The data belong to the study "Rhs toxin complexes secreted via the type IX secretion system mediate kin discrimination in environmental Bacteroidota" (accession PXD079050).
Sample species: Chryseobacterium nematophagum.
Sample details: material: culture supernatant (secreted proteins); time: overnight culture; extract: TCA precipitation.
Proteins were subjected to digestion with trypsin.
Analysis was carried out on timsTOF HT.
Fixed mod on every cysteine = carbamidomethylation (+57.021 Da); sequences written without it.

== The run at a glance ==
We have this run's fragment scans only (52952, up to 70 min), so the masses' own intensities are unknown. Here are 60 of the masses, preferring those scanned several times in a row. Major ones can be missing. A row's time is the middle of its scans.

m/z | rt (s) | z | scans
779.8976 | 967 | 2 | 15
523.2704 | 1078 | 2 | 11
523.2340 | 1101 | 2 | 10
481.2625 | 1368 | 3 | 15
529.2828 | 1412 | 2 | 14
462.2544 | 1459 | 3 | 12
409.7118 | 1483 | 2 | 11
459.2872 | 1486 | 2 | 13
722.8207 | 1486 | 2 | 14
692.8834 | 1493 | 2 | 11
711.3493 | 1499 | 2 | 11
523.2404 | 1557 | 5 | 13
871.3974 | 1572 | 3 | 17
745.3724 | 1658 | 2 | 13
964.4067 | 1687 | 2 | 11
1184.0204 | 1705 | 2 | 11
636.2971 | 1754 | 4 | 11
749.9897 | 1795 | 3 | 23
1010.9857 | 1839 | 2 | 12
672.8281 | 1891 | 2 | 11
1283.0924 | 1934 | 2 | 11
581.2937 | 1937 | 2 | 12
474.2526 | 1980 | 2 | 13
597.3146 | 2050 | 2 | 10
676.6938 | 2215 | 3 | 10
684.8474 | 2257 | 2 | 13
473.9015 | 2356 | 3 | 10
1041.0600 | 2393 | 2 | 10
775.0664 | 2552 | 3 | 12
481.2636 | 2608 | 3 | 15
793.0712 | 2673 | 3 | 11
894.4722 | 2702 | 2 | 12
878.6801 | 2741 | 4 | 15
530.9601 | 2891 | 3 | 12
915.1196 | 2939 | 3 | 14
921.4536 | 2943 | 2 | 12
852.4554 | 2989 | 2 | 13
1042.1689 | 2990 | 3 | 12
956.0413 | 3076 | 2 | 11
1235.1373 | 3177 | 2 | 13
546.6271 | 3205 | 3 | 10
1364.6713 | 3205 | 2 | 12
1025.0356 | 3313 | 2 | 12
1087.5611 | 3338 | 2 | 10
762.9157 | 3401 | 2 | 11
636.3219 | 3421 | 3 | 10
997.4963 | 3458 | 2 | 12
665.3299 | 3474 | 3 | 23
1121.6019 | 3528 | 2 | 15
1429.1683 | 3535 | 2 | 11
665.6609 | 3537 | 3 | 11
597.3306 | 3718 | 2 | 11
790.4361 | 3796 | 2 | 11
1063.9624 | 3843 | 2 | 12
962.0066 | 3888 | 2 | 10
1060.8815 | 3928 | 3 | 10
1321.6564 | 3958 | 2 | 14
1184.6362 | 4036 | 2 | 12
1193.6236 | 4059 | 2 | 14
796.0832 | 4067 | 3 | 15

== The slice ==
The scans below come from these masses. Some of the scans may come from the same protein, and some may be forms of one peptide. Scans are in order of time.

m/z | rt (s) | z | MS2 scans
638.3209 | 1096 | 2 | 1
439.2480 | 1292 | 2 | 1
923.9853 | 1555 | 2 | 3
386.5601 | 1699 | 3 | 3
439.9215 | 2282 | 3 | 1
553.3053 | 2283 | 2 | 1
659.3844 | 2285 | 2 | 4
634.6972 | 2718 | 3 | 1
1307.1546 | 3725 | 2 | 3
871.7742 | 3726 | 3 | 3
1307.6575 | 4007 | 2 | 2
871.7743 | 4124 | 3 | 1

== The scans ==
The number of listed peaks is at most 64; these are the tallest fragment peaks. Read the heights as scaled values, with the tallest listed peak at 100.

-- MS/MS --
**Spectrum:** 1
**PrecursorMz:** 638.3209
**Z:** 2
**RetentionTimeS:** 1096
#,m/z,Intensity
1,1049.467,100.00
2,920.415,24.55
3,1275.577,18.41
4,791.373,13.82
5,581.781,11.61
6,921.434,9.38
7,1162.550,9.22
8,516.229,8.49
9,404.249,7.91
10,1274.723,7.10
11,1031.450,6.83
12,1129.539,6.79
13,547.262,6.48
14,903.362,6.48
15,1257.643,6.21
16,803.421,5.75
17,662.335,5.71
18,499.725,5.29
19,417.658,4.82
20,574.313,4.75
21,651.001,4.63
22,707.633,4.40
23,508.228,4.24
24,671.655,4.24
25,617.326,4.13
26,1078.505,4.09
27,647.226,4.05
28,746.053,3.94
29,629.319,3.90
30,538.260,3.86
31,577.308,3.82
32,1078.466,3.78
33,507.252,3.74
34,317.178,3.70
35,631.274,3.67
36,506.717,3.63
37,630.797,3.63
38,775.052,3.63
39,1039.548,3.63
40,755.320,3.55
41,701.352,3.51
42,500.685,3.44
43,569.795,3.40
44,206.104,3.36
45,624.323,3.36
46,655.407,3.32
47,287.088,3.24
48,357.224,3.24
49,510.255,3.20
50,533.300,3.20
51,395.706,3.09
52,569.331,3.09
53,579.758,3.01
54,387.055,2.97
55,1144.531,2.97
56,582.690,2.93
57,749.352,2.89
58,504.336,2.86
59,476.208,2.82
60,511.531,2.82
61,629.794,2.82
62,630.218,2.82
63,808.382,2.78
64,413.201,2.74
Best hit: IIEEEEEKEK
Reliability: 0.99
Lower-ranked matches: none in contention
Fragment annotation: 404.249 y3, 533.300 y4, 662.335 y5, 791.373 y6, 920.415 y7, 1049.467 y8, 1162.550 y9, 581.781 y9++, 1129.539 b9, 1031.450 y8-H2O, 516.229 y8-H2O++, 1144.531 y9-H2O, 629.319 precursor-H2O++, 629.794 precursor-NH3++

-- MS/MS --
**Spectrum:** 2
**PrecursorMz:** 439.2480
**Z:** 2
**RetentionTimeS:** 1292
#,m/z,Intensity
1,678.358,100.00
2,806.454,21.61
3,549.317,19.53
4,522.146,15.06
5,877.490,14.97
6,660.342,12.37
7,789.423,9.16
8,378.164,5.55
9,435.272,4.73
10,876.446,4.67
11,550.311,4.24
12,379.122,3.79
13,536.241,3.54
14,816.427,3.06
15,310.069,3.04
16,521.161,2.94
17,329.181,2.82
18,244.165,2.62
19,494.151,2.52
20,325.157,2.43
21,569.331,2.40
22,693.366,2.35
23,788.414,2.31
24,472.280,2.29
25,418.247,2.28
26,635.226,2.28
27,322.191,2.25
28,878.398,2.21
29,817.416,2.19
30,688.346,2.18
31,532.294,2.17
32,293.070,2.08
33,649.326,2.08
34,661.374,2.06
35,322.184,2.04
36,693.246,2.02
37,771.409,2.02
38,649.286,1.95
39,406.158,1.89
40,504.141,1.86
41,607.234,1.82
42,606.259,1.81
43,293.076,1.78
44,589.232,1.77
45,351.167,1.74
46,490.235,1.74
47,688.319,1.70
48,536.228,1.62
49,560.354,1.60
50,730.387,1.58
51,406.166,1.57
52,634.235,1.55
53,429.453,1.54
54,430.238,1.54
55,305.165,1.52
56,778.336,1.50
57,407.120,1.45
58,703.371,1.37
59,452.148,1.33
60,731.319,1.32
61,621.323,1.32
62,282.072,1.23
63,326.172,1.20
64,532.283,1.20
Best hit: AKENIFR
Reliability: 0.99
Lower-ranked matches: none in contention
Fragment annotation: 322.184 y2, 435.272 y3, 549.317 y4, 678.358 y5, 806.454 y6, 329.181 b3, 703.371 b6, 305.165 y2-NH3, 418.247 y3-NH3, 532.283 y4-NH3, 660.342 y5-H2O, 789.423 y6-NH3, 430.238 precursor-H2O++, 877.490 precursor

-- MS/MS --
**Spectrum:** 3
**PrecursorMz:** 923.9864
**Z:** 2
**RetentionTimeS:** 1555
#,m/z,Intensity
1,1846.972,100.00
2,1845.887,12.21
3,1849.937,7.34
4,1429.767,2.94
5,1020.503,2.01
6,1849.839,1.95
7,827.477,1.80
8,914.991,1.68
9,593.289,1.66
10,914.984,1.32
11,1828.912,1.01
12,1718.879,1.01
Best hit: FGNVPLKAPSKN[+0.9840]GSTGGSK
Reliability: 0.55
Lower-ranked matches: none in contention
Fragment annotation: 593.289 y7, 1020.503 y11, 1429.767 y15, 827.477 b8, 914.984 precursor-H2O++, 1846.972 precursor

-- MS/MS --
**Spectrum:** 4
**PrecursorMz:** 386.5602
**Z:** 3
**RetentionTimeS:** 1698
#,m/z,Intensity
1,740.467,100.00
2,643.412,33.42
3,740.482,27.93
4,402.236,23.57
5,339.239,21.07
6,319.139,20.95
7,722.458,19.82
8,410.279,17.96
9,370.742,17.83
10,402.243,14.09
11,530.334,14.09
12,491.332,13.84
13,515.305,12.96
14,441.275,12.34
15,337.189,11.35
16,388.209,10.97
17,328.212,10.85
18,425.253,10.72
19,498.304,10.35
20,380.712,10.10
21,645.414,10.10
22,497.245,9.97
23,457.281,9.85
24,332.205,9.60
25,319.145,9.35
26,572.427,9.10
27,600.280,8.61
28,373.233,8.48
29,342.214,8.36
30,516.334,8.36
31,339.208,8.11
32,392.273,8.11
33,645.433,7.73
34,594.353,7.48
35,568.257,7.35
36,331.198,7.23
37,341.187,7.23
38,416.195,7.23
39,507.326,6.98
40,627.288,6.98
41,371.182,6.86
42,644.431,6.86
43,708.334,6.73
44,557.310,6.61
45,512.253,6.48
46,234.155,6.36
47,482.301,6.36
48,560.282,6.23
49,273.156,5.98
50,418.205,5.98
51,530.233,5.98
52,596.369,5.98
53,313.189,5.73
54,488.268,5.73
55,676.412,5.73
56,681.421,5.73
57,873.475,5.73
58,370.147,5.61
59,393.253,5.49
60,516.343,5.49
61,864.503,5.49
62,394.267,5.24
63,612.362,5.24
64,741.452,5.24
Best hit: FGNVPLKAPSK
Reliability: 0.99
Lower-ranked matches: none in contention
Fragment annotation: 331.198 y3, 402.236 y4, 530.334 y5, 643.412 y6, 740.467 y7, 370.742 y7++, 319.139 b3, 418.205 b4, 313.189 y3-H2O, 722.458 y7-H2O, 497.245 b5-H2O, 339.239 internal PLK, 410.279 internal PLKA, 507.326 internal PLKAP

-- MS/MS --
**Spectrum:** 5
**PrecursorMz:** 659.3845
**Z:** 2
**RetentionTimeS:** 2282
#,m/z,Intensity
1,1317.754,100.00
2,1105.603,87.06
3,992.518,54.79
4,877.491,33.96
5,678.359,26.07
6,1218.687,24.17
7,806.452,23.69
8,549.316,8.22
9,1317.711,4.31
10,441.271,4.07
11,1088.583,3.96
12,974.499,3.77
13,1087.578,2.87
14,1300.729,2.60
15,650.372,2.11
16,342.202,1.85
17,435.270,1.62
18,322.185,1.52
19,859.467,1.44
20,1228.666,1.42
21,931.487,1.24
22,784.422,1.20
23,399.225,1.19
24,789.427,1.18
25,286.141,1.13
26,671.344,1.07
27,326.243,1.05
Relative to scan 2, the neutral mass is about 440.27 Da heavier. Recurring here: that scan's y2, y3, y4, y5 and y6.
Best hit: VILDAKENIFR
Reliability: 0.99
Lower-ranked matches: none in contention
Fragment annotation: 322.185 y2, 435.270 y3, 549.316 y4, 678.359 y5, 806.452 y6, 877.491 y7, 992.518 y8, 1105.603 y9, 1218.687 y10, 326.243 b3, 441.271 b4, 789.427 y6-NH3, 974.499 y8-H2O, 1088.583 y9-NH3, 650.372 precursor-H2O++, 1317.754 precursor, 342.202 internal ILD

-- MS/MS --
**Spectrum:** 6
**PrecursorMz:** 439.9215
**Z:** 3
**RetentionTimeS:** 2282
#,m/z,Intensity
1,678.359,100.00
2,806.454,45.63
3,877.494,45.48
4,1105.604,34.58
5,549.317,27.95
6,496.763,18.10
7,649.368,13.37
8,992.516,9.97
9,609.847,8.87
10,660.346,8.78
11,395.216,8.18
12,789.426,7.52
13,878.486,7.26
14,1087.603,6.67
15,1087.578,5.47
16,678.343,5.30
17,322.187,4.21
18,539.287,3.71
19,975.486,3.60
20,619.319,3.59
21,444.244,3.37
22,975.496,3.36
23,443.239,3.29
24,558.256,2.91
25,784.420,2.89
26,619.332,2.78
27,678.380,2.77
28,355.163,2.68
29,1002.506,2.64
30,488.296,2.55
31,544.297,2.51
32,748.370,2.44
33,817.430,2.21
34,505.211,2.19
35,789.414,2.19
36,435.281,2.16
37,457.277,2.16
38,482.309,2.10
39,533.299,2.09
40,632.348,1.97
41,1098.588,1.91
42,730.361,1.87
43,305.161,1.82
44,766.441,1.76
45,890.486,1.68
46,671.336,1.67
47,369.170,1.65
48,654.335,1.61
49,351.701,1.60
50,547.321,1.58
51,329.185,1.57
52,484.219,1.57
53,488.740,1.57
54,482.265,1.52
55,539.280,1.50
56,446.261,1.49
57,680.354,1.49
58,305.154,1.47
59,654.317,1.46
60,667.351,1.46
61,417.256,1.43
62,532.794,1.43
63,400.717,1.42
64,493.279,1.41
The same neutral mass as scan 5, in a different charge state and at about the same time. Shared peaks include scan 5's y2, y4, y5, y6, y7, y8 and y9.
Best hit: VILDAKENIFR
Reliability: 0.99
Lower-ranked matches: none in contention
Fragment annotation: 322.187 y2, 549.317 y4, 678.359 y5, 806.454 y6, 877.494 y7, 992.516 y8, 496.763 y8++, 1105.604 y9, 609.847 y10++, 305.161 y2-NH3, 660.346 y5-H2O, 789.426 y6-NH3, 395.216 y6-NH3++, 975.486 y8-NH3, 544.297 y9-H2O++, 329.185 internal AKE

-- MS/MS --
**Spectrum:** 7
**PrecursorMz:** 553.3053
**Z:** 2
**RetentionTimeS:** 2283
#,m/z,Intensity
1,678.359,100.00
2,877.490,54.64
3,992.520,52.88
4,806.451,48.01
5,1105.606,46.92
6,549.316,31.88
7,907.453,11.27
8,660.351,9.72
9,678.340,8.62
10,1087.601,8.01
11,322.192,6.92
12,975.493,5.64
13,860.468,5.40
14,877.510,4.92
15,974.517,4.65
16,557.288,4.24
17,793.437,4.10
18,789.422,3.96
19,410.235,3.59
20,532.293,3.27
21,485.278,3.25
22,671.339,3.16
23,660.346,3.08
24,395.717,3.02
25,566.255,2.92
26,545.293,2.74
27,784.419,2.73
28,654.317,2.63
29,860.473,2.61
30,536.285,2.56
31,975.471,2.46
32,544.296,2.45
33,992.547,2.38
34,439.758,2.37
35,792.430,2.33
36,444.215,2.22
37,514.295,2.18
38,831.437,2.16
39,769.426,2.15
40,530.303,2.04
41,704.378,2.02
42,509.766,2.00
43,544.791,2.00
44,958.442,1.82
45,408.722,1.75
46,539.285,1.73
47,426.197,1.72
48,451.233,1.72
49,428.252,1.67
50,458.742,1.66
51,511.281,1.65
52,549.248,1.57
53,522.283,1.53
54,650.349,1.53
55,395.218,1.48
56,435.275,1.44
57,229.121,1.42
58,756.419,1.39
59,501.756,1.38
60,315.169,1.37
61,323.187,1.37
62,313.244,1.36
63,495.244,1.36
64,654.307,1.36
Compared with scan 6, the neutral mass is about 212.15 Da lighter. Shared peaks include scan 6's y2, y4, y5, y6, y7 and y8.
Best hit: LDAKENIFR
Reliability: 0.99
Lower-ranked matches: none in contention
Fragment annotation: 322.192 y2, 435.275 y3, 549.316 y4, 678.359 y5, 806.451 y6, 877.490 y7, 992.520 y8, 229.121 b2, 428.252 b4, 557.288 b5, 671.339 b6, 784.419 b7, 532.293 y4-NH3, 660.346 y5-H2O, 789.422 y6-NH3, 395.218 y6-NH3++, 860.468 y7-NH3, 974.517 y8-H2O, 975.493 y8-NH3, 410.235 b4-H2O, 539.285 b5-H2O, 654.307 b6-NH3, 544.296 precursor-H2O++, 544.791 precursor-NH3++, 1105.606 precursor, 315.169 internal DAK

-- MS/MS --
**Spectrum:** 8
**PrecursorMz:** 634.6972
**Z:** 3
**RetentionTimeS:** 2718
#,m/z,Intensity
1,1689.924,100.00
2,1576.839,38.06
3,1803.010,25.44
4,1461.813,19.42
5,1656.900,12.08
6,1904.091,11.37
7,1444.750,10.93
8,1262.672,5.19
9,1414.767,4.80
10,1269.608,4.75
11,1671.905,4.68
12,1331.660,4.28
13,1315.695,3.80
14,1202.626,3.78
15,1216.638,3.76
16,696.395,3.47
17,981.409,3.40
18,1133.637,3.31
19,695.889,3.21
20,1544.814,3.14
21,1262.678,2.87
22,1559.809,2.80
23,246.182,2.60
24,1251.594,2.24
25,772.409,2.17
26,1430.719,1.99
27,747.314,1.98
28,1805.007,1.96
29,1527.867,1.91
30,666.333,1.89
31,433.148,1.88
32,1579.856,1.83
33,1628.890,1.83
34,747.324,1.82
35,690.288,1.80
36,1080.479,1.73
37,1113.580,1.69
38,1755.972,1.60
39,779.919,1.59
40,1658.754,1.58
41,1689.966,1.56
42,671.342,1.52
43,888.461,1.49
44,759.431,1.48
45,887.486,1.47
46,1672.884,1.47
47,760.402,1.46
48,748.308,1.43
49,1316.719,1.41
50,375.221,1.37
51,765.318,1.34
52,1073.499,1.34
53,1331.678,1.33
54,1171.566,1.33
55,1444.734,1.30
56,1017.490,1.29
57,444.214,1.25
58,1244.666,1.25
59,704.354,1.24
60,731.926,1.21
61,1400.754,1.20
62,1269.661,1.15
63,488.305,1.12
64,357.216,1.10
Against scan 5, the neutral mass is about 584.32 Da heavier. Shifted by that mass: scan 5's y4 to 1133.637 (y9 here), y5 to 1262.672 (y10 here), y7 to 1461.813 (y12 here), y8 to 1576.839 (y13 here), y9 to 1689.924 (y14 here).
Best hit: VILDAKENIFRDIEVK
Reliability: 0.99
Lower-ranked matches: none in contention
Fragment annotation: 246.182 y2, 375.221 y3, 488.305 y4, 759.431 y6, 1133.637 y9, 1262.672 y10, 695.889 y11++, 1461.813 y12, 1576.839 y13, 1689.924 y14, 1803.010 y15, 1414.767 b12, 1527.867 b13, 1656.900 b14, 1755.972 b15, 357.216 y3-H2O, 1244.666 y10-H2O, 1559.809 y13-NH3, 779.919 y13-H2O++, 1671.905 y14-H2O, 1672.884 y14-NH3, 696.395 y11++ isotope

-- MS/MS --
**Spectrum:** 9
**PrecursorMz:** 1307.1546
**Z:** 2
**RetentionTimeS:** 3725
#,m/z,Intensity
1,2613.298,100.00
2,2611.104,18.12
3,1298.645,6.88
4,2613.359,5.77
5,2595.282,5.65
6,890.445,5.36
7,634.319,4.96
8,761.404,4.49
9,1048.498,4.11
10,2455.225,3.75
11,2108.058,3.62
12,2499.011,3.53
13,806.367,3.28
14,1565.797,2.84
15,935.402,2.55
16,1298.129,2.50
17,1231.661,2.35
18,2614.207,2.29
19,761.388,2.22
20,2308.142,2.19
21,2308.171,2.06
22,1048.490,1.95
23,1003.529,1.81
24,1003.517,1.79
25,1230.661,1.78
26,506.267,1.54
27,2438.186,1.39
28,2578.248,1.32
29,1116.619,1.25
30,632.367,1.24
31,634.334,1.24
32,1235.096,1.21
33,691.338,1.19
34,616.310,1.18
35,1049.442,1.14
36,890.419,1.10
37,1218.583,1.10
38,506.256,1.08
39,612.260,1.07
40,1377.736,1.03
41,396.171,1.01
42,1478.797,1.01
Best hit: SAFSLQGDELSTFNLLEEDGTIVK
Reliability: 0.99
Lower-ranked matches: none in contention
Fragment annotation: 632.367 y6, 761.404 y7, 890.445 y8, 1003.529 y9, 1116.619 y10, 1230.661 y11, 1377.736 y12, 1478.797 y13, 1565.797 y14, 2108.058 y19, 2308.142 y21, 2455.225 y22, 506.256 b5, 634.319 b6, 691.338 b7, 806.367 b8, 935.402 b9, 1048.498 b10, 2438.186 y22-NH3, 616.310 b6-H2O, 1218.583 b12-H2O, 1298.129 precursor-H2O++, 1298.645 precursor-NH3++, 2613.298 precursor, 1231.661 y11 isotope

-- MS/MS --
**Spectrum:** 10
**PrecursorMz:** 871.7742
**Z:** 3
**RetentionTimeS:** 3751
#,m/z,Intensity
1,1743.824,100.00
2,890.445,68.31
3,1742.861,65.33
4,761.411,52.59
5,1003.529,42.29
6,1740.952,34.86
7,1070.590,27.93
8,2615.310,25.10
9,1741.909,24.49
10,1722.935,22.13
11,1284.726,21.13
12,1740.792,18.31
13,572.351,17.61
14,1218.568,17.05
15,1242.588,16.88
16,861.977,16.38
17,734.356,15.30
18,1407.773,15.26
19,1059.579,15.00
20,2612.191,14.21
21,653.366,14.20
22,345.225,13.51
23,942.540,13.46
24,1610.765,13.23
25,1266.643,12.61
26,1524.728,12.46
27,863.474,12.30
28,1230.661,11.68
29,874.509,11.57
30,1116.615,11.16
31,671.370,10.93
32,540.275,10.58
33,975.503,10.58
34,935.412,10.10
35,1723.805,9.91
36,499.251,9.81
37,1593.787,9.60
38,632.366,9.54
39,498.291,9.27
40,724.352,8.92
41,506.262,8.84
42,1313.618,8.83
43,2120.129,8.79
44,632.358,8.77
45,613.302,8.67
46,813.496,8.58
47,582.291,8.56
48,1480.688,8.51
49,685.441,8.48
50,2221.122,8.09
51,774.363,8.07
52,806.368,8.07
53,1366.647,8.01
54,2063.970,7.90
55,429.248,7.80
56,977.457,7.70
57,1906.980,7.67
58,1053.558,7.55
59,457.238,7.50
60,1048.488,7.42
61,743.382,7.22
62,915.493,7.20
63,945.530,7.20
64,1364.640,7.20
Same neutral mass as scan 9, at another charge and at about the same time. Shared peaks include scan 9's b9, b10, y6, y7, y8, y9, y10 and y11.
Best hit: SAFSLQGDELSTFNLLEEDGTIVK
Reliability: 0.90
Lower-ranked matches: none in contention
Fragment annotation: 632.358 y6, 761.411 y7, 890.445 y8, 1003.529 y9, 1116.615 y10, 1230.661 y11, 2221.122 y20, 506.262 b5, 806.368 b8, 935.412 b9, 1048.488 b10, 1610.765 b15, 743.382 y7-H2O, 1218.568 b12-H2O

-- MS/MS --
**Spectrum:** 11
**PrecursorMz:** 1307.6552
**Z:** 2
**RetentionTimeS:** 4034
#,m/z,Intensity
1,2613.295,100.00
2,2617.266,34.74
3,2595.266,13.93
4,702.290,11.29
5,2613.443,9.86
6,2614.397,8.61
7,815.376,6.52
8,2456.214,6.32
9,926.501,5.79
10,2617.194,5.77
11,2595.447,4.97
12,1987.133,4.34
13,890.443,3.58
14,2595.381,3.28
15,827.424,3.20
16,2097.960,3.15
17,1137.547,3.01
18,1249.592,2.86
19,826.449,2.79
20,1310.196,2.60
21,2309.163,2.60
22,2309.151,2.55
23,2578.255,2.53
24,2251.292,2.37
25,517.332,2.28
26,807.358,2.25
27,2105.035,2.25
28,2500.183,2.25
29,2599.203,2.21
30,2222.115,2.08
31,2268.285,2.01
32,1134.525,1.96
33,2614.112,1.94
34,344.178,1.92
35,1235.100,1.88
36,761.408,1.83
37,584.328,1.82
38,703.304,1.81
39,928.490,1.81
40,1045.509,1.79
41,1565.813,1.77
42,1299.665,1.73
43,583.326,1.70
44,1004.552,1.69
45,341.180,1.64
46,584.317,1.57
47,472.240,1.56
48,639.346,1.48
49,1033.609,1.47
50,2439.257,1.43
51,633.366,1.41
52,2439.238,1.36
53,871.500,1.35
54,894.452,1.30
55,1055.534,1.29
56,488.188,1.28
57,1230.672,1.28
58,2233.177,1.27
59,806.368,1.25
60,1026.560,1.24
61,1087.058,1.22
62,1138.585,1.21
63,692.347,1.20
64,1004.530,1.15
Against scan 10, this peptide measures about 1.00 Da heavier. The peaks in common include scan 10's y7, y8 and y11. Moved by the same mass: scan 10's b8 to 807.358, y20 to 2222.115.
Best hit: SAFSLQ[+0.9840]GDELSTFNLLEEDGTIVK
Reliability: 0.70
Lower-ranked matches: none in contention
Fragment annotation: 517.332 y5, 761.408 y7, 890.443 y8, 1230.672 y11, 1565.813 y14, 2222.115 y20, 2309.151 y21, 2456.214 y22, 807.358 b8, 2097.960 b19

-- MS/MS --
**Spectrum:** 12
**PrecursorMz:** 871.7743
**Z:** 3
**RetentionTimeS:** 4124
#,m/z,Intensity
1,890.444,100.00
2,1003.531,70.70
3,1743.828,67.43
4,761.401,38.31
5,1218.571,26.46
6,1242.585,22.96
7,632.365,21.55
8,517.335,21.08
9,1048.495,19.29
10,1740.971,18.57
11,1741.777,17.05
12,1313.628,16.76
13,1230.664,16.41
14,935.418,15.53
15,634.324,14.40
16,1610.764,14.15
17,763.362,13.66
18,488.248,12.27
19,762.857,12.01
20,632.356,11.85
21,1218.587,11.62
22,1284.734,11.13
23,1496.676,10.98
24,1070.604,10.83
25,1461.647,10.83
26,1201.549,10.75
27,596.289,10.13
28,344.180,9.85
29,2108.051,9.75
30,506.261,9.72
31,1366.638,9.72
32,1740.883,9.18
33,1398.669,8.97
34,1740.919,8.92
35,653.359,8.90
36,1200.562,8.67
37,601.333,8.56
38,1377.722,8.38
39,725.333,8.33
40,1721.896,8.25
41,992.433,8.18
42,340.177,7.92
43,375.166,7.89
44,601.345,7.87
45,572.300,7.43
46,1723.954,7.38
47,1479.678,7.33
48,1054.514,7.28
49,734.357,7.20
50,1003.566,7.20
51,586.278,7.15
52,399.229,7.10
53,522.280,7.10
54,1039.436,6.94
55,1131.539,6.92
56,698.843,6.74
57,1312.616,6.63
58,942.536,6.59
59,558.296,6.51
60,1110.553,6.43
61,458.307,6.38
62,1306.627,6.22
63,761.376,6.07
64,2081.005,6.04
Same precursor as scan 10, but 6 min later. Recurring here: scan 10's b9, b10, b15, y6, y7, y8, y9 and y11.
Best hit: SAFSLQGDELSTFNLLEEDGTIVK
Reliability: 0.90
Lower-ranked matches: none in contention
Fragment annotation: 517.335 y5, 632.365 y6, 761.401 y7, 890.444 y8, 1003.531 y9, 1230.664 y11, 1377.722 y12, 2108.051 y19, 1054.514 y19++, 506.261 b5, 634.324 b6, 935.418 b9, 1048.495 b10, 1610.764 b15, 375.166 b4-H2O, 488.248 b5-H2O, 1218.571 b12-H2O, 1366.638 b13-NH3, 1479.678 b14-H2O

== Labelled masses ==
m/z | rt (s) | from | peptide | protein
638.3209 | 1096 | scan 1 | IIEEEEEKEK | DUF2314 domain-containing protein (A0A3M7LCG4)
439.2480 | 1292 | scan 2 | AKENIFR | Plasmid pRiA4b Orf3-like domain-containing protein (A0A3M7L9I8)
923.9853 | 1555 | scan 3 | FGNVPLKAPSKN[+0.9840]GSTGGSK (uncertain) | Plasmid pRiA4b Orf3-like domain-containing protein (A0A3M7L9I8), if the peptide is right
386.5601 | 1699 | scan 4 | FGNVPLKAPSK | Plasmid pRiA4b Orf3-like domain-containing protein (A0A3M7L9I8)
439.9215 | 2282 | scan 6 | VILDAKENIFR | Plasmid pRiA4b Orf3-like domain-containing protein (A0A3M7L9I8)
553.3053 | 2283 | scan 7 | LDAKENIFR | Plasmid pRiA4b Orf3-like domain-containing protein (A0A3M7L9I8)
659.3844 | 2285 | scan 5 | VILDAKENIFR | Plasmid pRiA4b Orf3-like domain-containing protein (A0A3M7L9I8)
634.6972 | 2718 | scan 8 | VILDAKENIFRDIEVK | Plasmid pRiA4b Orf3-like domain-containing protein (A0A3M7L9I8)
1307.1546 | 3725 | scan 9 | SAFSLQGDELSTFNLLEEDGTIVK | Plasmid pRiA4b Orf3-like domain-containing protein (A0A3M7L9I8)
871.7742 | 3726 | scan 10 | SAFSLQGDELSTFNLLEEDGTIVK | Plasmid pRiA4b Orf3-like domain-containing protein (A0A3M7L9I8)
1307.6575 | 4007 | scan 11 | SAFSLQ[+0.9840]GDELSTFNLLEEDGTIVK (uncertain) | Plasmid pRiA4b Orf3-like domain-containing protein (A0A3M7L9I8), if the peptide is right
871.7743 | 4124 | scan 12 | SAFSLQGDELSTFNLLEEDGTIVK | Plasmid pRiA4b Orf3-like domain-containing protein (A0A3M7L9I8)

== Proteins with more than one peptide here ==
- Scans 2, 4, 5, 6, 7, 8, 9, 10 and 12: 6 peptides of Plasmid pRiA4b Orf3-like domain-containing protein (D1632_07360, A0A3M7L9I8). These scans cover residues 7-22, 36-59 and 126-136 of its 197 residues. Scans 3 and 11 may belong here too.